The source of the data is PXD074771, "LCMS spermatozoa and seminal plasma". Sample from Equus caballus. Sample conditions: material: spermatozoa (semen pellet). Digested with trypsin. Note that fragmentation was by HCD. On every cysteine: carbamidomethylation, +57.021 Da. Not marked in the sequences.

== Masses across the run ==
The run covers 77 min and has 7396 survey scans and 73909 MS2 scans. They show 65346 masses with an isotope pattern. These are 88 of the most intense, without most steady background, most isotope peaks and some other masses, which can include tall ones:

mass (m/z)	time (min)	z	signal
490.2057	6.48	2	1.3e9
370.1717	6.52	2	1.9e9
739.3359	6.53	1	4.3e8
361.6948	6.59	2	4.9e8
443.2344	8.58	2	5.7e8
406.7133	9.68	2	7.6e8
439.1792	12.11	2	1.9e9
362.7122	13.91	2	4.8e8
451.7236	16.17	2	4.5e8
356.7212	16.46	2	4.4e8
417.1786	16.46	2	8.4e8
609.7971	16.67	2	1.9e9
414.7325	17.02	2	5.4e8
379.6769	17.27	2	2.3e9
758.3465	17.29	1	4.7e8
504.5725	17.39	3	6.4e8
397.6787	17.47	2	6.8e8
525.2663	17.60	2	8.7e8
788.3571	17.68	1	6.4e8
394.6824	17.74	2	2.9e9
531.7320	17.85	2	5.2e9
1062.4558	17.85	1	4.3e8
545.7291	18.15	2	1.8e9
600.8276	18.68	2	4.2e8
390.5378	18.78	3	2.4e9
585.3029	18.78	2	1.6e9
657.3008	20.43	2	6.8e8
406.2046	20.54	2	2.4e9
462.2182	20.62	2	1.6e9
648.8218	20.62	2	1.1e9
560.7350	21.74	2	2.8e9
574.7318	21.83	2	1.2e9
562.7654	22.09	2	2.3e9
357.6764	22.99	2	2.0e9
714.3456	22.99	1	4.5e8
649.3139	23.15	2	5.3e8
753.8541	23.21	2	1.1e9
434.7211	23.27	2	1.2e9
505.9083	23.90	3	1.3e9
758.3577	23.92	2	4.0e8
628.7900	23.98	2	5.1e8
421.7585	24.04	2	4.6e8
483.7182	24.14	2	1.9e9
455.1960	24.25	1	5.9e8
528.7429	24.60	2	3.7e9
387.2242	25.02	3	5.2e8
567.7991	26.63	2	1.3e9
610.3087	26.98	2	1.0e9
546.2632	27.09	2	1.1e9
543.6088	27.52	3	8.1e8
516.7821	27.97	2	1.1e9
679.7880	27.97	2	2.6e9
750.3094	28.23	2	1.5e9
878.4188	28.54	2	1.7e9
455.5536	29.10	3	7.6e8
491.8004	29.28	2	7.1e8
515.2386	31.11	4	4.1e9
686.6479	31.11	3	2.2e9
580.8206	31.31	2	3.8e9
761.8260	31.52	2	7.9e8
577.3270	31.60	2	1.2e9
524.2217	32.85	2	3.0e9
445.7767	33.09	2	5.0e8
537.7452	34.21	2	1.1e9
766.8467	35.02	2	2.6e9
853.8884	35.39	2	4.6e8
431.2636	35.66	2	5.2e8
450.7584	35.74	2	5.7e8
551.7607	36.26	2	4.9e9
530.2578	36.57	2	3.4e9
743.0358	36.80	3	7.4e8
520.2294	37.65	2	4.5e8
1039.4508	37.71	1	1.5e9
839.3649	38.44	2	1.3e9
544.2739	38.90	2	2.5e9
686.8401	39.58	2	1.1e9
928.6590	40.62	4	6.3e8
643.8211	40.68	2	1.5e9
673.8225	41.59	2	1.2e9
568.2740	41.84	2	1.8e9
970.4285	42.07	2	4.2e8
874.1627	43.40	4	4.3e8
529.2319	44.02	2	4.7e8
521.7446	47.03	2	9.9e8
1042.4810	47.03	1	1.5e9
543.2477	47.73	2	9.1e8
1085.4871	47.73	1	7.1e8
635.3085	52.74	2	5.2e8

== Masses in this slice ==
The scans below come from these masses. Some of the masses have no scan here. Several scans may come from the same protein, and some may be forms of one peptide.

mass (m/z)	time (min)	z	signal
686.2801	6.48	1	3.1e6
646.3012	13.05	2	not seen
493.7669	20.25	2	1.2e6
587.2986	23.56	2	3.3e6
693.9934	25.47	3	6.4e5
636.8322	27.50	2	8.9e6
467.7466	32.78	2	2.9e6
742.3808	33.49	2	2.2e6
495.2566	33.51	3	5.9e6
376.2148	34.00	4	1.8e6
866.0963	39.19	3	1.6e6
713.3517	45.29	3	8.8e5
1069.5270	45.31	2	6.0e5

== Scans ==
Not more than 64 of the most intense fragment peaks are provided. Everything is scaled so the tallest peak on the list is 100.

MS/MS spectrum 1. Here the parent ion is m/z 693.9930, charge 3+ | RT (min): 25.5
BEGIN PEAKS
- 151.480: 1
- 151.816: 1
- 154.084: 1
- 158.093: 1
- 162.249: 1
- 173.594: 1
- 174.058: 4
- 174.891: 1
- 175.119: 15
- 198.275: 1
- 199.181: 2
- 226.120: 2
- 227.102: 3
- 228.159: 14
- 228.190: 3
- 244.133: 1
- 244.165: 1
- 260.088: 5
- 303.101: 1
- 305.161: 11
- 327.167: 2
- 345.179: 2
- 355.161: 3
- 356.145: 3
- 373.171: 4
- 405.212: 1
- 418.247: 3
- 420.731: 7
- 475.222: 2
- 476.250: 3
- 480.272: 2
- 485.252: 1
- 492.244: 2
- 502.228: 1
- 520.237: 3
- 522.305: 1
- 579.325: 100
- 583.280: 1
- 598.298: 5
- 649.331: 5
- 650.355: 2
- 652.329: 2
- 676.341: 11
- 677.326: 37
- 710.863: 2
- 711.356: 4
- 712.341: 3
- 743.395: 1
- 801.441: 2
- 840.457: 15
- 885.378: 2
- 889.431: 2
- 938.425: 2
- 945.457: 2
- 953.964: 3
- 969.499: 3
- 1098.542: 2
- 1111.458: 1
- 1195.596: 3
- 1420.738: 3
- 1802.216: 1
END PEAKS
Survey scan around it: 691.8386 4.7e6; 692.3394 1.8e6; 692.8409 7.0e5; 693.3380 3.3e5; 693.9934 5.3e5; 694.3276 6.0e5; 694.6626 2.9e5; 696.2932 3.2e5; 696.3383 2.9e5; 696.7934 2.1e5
Explained peaks: {"b(1)": 174.06, "y(2)-H2O": 244.13, "b(2)": 303.10, "y(7) 2+": 420.73, "y(8)-H2O 2+": 476.25, "y(8) 2+": 485.25, "y(10) 2+": 598.30, "y(13) 2+": 710.86, "y(6)": 743.40, "y(7)": 840.46, "b(8)": 885.38, "y(16) 2+": 889.43, "y(17)-NH3 2+": 945.46, "y(17) 2+": 953.96, "y(8)": 969.50, "y(9)": 1098.54, "b(10)": 1111.46, "y(10)": 1195.60}
Peptide matches:
1) [Acetyl]-MENDKPGAPEEPEVRPDK 0.90
Source protein: Thioredoxin domain containing 2 (TXNDC2, F6TRG1)

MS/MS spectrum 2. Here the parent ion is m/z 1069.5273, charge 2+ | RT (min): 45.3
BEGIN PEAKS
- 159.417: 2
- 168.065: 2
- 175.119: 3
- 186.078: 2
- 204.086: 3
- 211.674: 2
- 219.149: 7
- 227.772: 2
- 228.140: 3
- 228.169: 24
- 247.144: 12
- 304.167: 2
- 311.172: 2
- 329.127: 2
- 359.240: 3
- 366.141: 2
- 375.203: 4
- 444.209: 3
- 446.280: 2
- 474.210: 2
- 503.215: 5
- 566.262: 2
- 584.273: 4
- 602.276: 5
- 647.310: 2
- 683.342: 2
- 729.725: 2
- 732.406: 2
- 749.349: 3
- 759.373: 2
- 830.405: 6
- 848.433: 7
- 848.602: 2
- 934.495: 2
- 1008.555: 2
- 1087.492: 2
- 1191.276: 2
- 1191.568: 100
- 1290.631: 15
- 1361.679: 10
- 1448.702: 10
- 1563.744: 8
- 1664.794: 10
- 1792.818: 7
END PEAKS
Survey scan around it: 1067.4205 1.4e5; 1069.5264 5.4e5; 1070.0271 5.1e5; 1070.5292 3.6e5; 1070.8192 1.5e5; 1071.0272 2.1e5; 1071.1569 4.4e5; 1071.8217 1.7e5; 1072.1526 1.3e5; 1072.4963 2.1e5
Explained peaks: {"y(1)": 175.12, "a(2)": 219.15, "b(2)": 247.14, "internal FVG": 304.17, "internal PCA": 329.13, "y(3)": 359.24, "internal FVGA": 375.20, "y(6)": 732.41, "b(8)-H2O": 759.37, "b(9)-H2O": 830.41, "y(8)": 934.50, "y(10)": 1191.57, "y(11)": 1290.63, "y(12)": 1361.68, "y(13)": 1448.70, "y(14)": 1563.74, "y(15)": 1664.79, "y(17)": 1792.82}
Peptide matches:
1) VFVGATDSAVPCAMMLELAR 0.99
Source protein: Glutaminyl-peptide cyclotransferase (QPCT, F6W773)

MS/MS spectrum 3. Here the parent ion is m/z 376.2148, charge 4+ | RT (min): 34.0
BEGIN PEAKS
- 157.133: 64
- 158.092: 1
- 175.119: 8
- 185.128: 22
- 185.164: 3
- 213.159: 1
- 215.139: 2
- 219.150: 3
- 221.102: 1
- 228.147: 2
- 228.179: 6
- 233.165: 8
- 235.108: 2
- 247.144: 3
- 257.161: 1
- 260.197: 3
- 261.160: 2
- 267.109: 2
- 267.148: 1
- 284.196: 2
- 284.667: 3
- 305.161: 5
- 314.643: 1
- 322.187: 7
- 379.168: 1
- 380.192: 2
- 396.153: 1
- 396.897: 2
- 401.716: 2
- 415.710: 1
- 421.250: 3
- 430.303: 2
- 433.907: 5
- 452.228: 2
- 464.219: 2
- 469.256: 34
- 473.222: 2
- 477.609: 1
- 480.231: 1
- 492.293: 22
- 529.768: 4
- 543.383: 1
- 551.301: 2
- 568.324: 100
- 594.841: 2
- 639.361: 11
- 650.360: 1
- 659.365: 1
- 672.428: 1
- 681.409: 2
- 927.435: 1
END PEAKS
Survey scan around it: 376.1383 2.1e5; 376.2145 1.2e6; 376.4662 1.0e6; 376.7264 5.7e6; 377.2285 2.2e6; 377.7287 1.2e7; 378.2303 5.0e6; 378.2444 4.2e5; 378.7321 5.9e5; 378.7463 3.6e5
Explained peaks: {"a(2)": 157.13, "b(2)": 185.13, "y(2)": 260.20, "internal LGL": 284.20, "internal IEH": 380.19, "internal EHE": 396.15, "y(10) 3+": 396.90, "b(7) 2+": 415.71, "y(4)": 430.30, "y(12) 3+": 477.61, "b(8) 2+": 480.23, "y(5)": 543.38, "y(10) 2+": 594.84, "y(11)-H2O 2+": 650.36, "y(11) 2+": 659.37, "y(6)": 672.43}
Peptide matches:
1) AIEHELHELGLLK 0.99
Source protein: Glutaminyl-peptide cyclotransferase (QPCT, F6W773)

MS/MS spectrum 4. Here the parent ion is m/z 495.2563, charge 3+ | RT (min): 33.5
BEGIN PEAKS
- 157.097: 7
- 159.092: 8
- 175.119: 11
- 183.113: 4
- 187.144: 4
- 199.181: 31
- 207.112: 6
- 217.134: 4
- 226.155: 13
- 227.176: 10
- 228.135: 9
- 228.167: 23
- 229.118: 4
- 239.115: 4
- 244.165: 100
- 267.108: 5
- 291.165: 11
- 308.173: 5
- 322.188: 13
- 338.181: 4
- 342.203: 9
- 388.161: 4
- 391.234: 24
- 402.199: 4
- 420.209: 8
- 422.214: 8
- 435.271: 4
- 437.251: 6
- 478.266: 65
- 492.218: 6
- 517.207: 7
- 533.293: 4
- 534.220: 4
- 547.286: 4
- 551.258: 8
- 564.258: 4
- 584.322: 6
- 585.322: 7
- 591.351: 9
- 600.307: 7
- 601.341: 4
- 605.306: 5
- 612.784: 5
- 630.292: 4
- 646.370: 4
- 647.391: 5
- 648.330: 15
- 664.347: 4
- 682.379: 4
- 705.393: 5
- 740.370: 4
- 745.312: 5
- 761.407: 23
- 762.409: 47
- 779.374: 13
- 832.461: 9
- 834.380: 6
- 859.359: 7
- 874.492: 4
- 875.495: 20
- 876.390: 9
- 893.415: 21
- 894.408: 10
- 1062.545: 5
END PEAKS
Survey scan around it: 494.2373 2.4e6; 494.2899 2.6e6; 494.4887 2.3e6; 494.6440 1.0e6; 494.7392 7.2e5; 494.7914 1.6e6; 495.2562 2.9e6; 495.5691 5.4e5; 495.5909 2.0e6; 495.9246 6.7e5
Explained peaks: {"y(2)-H2O": 226.16, "internal NI": 228.14, "internal LD": 229.12, "internal HE-CO": 239.12, "y(2)": 244.17, "internal HE": 267.11, "internal GIH": 308.17, "y(3)": 391.23, "y(7)-NH3 2+": 402.20, "b(4)": 422.21, "y(4)": 478.27, "b(5)": 551.26, "y(5)": 591.35, "y(10) 2+": 600.31, "y(11)-NH3 2+": 648.33, "b(6)": 664.35, "y(6)": 705.39, "b(7)": 779.37, "b(8)-NH3": 876.39, "b(8)": 893.42, "y(9)": 1062.55}
Peptide matches:
1) NGIHELDNISFPK 0.99
Source protein: Proteasome subunit beta (PSMB2, F6WL01)
Further peaks fit a co-eluting peptide: ILDLIESGK [z=2] - b(2) 227.18, y(3) 291.17, b(3) 342.20, y(4) 420.21, y(5) 533.29, y(7) 761.41, y(8) 874.49

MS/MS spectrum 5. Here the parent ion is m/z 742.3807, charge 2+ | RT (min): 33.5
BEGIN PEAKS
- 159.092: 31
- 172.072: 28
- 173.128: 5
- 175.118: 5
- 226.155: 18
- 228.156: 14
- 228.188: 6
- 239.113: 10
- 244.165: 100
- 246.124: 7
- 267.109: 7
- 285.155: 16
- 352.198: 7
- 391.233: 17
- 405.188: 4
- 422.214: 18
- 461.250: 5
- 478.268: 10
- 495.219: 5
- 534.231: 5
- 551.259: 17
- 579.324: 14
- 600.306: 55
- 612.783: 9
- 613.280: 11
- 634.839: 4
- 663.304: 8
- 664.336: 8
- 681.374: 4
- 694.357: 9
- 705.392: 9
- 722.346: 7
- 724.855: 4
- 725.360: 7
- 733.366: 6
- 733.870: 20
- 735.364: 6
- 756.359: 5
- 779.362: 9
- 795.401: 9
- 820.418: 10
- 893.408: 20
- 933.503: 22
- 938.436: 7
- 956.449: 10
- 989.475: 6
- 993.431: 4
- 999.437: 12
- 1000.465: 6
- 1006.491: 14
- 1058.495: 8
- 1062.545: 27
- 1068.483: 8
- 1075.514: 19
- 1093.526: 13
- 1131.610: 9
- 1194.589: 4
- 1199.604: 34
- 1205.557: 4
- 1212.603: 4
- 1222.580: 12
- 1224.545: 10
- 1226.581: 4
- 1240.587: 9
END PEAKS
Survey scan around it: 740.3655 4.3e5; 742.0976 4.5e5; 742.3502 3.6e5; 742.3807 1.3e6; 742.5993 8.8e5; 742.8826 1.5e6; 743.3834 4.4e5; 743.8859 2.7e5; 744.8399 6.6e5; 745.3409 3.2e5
The same neutral mass as scan 4, in a different charge state and at about the same time. Recurring here: scan 4's b(7), b(8), y(2), y(3), y(4), y(6), y(9) and y(10) 2+.
Explained peaks: {"b(2)": 172.07, "y(2)-H2O": 226.16, "internal HE-CO": 239.11, "y(2)": 244.17, "internal HE": 267.11, "b(3)": 285.16, "y(3)": 391.23, "b(4)-NH3": 405.19, "b(4)": 422.21, "y(4)": 478.27, "internal HELD": 495.22, "b(5)-NH3": 534.23, "b(5)": 551.26, "y(10) 2+": 600.31, "b(6)": 664.34, "y(6)": 705.39, "prec-NH3 2+": 733.87, "b(7)": 779.36, "y(7)": 820.42, "b(8)": 893.41, "y(8)": 933.50, "b(9)-NH3": 989.48, "b(9)": 1006.49, "y(9)": 1062.55, "b(10)-H2O": 1075.51, "b(10)": 1093.53, "y(10)": 1199.60, "a(11)": 1212.60, "b(11)-H2O": 1222.58, "b(11)": 1240.59}
Peptide matches:
1) NGIHELDNISFPK 0.99
Source protein: Proteasome subunit beta (PSMB2, F6WL01)

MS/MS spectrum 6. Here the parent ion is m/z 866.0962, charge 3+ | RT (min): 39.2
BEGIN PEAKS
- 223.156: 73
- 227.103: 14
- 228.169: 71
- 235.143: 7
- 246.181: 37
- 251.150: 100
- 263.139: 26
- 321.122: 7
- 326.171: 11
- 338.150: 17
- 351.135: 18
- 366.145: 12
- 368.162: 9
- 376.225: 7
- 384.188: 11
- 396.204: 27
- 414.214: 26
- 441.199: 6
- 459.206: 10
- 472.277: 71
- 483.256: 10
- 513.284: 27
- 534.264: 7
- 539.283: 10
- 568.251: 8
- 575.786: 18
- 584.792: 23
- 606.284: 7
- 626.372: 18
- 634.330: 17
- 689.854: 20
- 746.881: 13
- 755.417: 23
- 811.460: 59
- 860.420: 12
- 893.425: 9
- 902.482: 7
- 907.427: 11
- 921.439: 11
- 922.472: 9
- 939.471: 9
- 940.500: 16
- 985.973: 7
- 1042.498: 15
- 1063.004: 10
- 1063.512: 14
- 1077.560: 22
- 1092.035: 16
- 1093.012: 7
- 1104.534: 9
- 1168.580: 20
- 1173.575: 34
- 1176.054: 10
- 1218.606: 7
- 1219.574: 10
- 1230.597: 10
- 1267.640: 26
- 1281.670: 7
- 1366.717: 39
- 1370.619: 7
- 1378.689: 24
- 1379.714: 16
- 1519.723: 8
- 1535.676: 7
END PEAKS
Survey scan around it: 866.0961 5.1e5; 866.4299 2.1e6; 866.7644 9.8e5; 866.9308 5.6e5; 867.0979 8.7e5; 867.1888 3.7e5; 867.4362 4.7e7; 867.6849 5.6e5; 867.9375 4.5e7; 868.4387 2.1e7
Explained peaks: {"a(2)": 223.16, "internal EP": 227.10, "internal YV-CO": 235.14, "y(2)": 246.18, "b(2)": 251.15, "internal YV": 263.14, "internal PEV": 326.17, "internal LYV": 376.23, "b(3)-H2O": 396.20, "b(3)": 414.21, "y(4)": 472.28, "b(4)": 513.28, "y(9) 2+": 539.28, "internal PGFHE": 568.25, "b(5)": 626.37, "y(12) 2+": 689.85, "y(13) 2+": 746.88, "b(6)": 755.42, "y(7)": 811.46, "prec-NH3 3+": 860.42, "b(15) 2+": 893.43, "b(7)": 902.48, "y(16) 2+": 921.44, "y(8)": 940.50, "y(17) 2+": 985.97, "y(18) 2+": 1042.50, "b(18) 2+": 1063.00, "b(18) 2+ isotope": 1063.51, "y(9)": 1077.56, "y(19) 2+": 1092.04, "b(9)": 1104.53, "y(20) 2+": 1173.58, "b(20) 2+": 1176.05, "y(11)": 1281.67, "y(12)": 1378.69, "b(13)": 1519.72}
Peptide matches:
1) HLYVLEFSDNPGFHEPLEPEVK 0.99
Source protein: Carboxypeptidase N catalytic chain (CPN1, F6WZA8)

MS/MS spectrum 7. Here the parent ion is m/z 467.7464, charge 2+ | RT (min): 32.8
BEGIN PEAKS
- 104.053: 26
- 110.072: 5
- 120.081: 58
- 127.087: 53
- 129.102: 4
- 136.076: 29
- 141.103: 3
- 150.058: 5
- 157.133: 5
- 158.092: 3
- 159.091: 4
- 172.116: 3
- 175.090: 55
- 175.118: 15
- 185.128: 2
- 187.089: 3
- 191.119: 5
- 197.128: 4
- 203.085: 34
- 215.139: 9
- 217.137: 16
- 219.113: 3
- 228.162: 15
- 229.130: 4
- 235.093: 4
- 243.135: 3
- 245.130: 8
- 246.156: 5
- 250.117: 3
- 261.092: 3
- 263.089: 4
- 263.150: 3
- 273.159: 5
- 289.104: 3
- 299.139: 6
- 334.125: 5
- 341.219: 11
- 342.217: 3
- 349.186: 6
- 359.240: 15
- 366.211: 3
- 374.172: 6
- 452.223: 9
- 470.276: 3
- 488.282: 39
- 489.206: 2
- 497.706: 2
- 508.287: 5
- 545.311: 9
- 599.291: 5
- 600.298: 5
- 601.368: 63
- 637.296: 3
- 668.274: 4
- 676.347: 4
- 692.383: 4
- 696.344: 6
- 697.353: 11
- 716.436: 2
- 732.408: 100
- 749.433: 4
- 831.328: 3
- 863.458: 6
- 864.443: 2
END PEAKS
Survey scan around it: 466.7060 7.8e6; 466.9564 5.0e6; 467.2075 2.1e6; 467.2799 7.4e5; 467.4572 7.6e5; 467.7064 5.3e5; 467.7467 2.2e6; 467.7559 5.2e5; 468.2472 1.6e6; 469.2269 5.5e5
Compared with scan 2, this peptide measures about 1203.56 Da lighter. Recurring here: scan 2's y(1), y(3) and y(6).
Explained peaks: {"M immonium": 104.05, "internal LA-CO": 157.13, "y(1)-NH3": 158.09, "a(2)": 175.09, "y(1)": 175.12, "internal LA": 185.13, "b(2)": 203.09, "internal LE-CO": 215.14, "internal ML-CO": 217.14, "y(2)-NH3": 229.13, "internal MM-CO": 235.09, "internal LE": 243.14, "internal ML": 245.13, "y(2)": 246.16, "internal MM": 263.09, "b(3)": 334.13, "y(3)-NH3": 342.22, "y(3)": 359.24, "internal MLE": 374.17, "y(4)-H2O": 470.28, "y(4)": 488.28, "y(5)": 601.37, "y(6)": 732.41}
Peptide matches:
1) AMMLELAR 0.99
Source protein: Glutaminyl-peptide cyclotransferase (QPCT, F6W773)

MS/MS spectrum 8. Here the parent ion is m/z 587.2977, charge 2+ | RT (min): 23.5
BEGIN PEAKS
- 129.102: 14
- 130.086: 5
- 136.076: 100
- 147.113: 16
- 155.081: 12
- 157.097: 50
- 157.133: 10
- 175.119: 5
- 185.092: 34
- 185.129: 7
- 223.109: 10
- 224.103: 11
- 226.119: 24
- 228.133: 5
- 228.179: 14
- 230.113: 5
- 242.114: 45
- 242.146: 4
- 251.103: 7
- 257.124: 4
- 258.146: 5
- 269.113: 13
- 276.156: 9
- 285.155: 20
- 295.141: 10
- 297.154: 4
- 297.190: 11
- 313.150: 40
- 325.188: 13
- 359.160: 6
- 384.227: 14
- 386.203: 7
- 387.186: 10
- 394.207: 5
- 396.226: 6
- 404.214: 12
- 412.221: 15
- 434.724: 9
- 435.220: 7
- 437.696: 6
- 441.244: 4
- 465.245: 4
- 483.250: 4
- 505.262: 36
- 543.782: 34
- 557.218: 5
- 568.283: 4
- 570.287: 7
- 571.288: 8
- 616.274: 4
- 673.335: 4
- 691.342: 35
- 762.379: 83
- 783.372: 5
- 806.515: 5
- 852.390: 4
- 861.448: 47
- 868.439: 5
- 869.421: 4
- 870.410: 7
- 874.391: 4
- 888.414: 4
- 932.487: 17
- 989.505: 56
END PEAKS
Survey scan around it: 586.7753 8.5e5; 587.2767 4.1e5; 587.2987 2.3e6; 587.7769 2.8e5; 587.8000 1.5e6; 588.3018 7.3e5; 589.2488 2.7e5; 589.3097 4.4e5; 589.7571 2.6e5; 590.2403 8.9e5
Explained peaks: {"y(1)-H2O": 129.10, "y(1)-NH3": 130.09, "y(1)": 147.11, "internal PG": 155.08, "a(2)": 157.10, "b(2)": 185.09, "b(3)-H2O": 224.10, "internal PGA": 226.12, "internal GAV": 228.13, "internal TQ": 230.11, "b(3)": 242.11, "y(2)-H2O": 258.15, "y(2)": 276.16, "a(4)": 285.16, "b(4)-H2O": 295.14, "b(4)": 313.15, "internal PGAV": 325.19, "a(5)": 384.23, "y(3)-H2O": 386.20, "y(3)-NH3": 387.19, "b(5)-H2O": 394.21, "internal PGAVA": 396.23, "y(3)": 404.21, "b(5)": 412.22, "b(6)-H2O": 465.25, "y(4)": 505.26, "y(10) 2+": 543.78, "y(5)-H2O": 673.34, "y(5)": 691.34, "y(6)": 762.38, "y(7)": 861.45, "y(8)": 932.49, "y(9)": 989.51}
Peptide matches:
1) SPGAVAWTQEK 0.99
Source protein: Glutaminyl-peptide cyclotransferase (QPCT, F6W773)

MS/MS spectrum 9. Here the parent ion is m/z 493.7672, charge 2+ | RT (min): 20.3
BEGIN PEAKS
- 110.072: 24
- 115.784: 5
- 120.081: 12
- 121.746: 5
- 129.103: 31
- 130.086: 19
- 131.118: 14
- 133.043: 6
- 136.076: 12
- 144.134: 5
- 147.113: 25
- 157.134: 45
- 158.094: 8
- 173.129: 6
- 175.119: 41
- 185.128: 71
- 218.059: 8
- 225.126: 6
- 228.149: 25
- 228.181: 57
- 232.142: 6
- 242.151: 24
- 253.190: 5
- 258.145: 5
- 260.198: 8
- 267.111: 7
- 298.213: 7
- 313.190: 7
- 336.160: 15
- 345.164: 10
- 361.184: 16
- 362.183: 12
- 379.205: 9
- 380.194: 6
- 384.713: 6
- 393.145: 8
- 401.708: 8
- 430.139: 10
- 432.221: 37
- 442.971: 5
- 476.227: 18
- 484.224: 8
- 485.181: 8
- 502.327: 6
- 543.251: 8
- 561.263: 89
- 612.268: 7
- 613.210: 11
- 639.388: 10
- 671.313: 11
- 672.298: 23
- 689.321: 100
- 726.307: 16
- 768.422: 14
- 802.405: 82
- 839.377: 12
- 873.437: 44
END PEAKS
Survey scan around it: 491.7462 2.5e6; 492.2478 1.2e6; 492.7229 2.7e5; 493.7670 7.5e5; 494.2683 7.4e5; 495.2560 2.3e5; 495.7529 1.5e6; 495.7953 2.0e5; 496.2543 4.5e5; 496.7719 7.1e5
Explained peaks: {"a(2)": 157.13, "y(1)-NH3": 158.09, "y(1)": 175.12, "b(2)": 185.13, "internal LQ": 242.15, "b(3)": 298.21, "internal ALQ": 313.19, "y(6)-H2O 2+": 336.16, "y(6) 2+": 345.16, "y(3)": 361.18, "y(7) 2+": 401.71, "y(4)": 432.22, "y(5)-H2O": 543.25, "y(5)": 561.26, "y(6)-H2O": 671.31, "y(6)-NH3": 672.30, "y(6)": 689.32, "y(7)": 802.41, "y(8)": 873.44}
Peptide matches:
1) LALQEAGER 0.99
Source protein: Thioredoxin domain containing 2 (TXNDC2, F6TRG1)

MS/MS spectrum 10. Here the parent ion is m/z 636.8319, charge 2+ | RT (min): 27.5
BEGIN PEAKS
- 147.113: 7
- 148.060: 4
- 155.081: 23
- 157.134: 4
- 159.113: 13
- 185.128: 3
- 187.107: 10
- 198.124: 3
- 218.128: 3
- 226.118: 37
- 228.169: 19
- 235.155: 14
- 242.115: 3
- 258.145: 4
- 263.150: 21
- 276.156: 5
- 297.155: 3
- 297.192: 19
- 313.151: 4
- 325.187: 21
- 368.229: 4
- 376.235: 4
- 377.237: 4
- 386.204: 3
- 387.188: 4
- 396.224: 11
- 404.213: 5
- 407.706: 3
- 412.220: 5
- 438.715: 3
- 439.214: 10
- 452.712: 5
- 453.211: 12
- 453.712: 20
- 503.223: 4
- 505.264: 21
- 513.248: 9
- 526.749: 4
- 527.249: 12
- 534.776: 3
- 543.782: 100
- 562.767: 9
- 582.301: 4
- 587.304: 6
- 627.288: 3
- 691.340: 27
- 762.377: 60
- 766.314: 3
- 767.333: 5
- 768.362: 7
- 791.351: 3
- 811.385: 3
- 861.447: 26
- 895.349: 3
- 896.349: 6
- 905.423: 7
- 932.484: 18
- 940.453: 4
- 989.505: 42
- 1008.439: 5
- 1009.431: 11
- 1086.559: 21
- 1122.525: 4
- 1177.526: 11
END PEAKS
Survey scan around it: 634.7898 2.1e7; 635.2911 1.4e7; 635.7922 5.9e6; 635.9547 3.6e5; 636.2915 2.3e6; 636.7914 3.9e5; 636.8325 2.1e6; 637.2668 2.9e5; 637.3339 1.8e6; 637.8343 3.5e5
Against scan 8, this peptide measures about 99.07 Da heavier. Shared peaks include that scan's y(3), y(4), y(5), y(6), y(7), y(8), y(9) and y(10) 2+. Moved by the same mass: that scan's b(4) to 412.22 (b(5) here).
Explained peaks: {"y(1)": 147.11, "internal PG": 155.08, "a(2)": 159.11, "b(2)": 187.11, "internal PGA": 226.12, "internal SPG": 242.12, "y(2)-H2O": 258.15, "y(2)": 276.16, "internal SPGA": 313.15, "internal PGAV": 325.19, "y(3)-H2O": 386.20, "y(3)-NH3": 387.19, "internal PGAVA": 396.22, "y(3)": 404.21, "b(5)": 412.22, "y(4)": 505.26, "y(10)-H2O 2+": 534.78, "y(10) 2+": 543.78, "internal PGAVAW": 582.30, "y(11) 2+": 587.30, "y(5)": 691.34, "y(6)": 762.38, "y(7)": 861.45, "y(8)": 932.48, "y(9)": 989.51, "y(10)": 1086.56}
Peptide matches:
1) VSPGAVAWTQEK 0.99
Source protein: Glutaminyl-peptide cyclotransferase (QPCT, F6W773)

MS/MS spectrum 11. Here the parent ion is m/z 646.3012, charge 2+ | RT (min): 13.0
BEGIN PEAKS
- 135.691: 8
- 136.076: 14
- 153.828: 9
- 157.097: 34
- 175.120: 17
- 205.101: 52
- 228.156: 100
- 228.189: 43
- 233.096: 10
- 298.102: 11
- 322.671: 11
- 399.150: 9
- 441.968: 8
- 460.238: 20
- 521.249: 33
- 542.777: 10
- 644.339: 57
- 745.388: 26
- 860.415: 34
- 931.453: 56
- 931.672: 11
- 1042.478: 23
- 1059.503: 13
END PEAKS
Explained peaks: {"a(2)": 205.10, "b(2)": 233.10, "y(6) 2+": 322.67, "y(10)-H2O 2+": 521.25, "y(6)": 644.34, "y(7)": 745.39, "y(8)": 860.42, "y(9)": 931.45, "y(10)-NH3": 1042.48, "y(10)": 1059.50}
Peptide matches:
1) TMQADTPNSQAK 0.90
Source protein: Thioredoxin domain containing 2 (TXNDC2, F6TRG1)

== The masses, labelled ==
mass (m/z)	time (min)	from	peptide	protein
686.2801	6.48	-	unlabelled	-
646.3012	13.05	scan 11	TMQADTPNSQAK	TXNDC2
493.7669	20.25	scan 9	LALQEAGER	TXNDC2
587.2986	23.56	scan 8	SPGAVAWTQEK	QPCT
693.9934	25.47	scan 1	[Acetyl]-MENDKPGAPEEPEVRPDK	TXNDC2
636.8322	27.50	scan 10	VSPGAVAWTQEK	QPCT
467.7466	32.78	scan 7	AMMLELAR	QPCT
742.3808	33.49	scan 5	NGIHELDNISFPK	PSMB2
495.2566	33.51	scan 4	NGIHELDNISFPK	PSMB2
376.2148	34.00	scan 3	AIEHELHELGLLK	QPCT
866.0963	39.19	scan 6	HLYVLEFSDNPGFHEPLEPEVK	CPN1
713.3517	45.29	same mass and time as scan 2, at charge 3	VFVGATDSAVPCAMMLELAR	QPCT
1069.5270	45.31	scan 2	VFVGATDSAVPCAMMLELAR	QPCT

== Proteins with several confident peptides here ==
- Scans 1, 9 and 11: 3 peptides of Thioredoxin domain containing 2 (TXNDC2, F6TRG1). These scans cover residues 1-18, 127-138 and 375-383 of its 467 residues.
- Scans 2, 3, 7, 8 and 10: 5 peptides of Glutaminyl-peptide cyclotransferase (QPCT, F6W773). These scans cover residues 29-40, 153-172 and 273-285 of its 369 residues.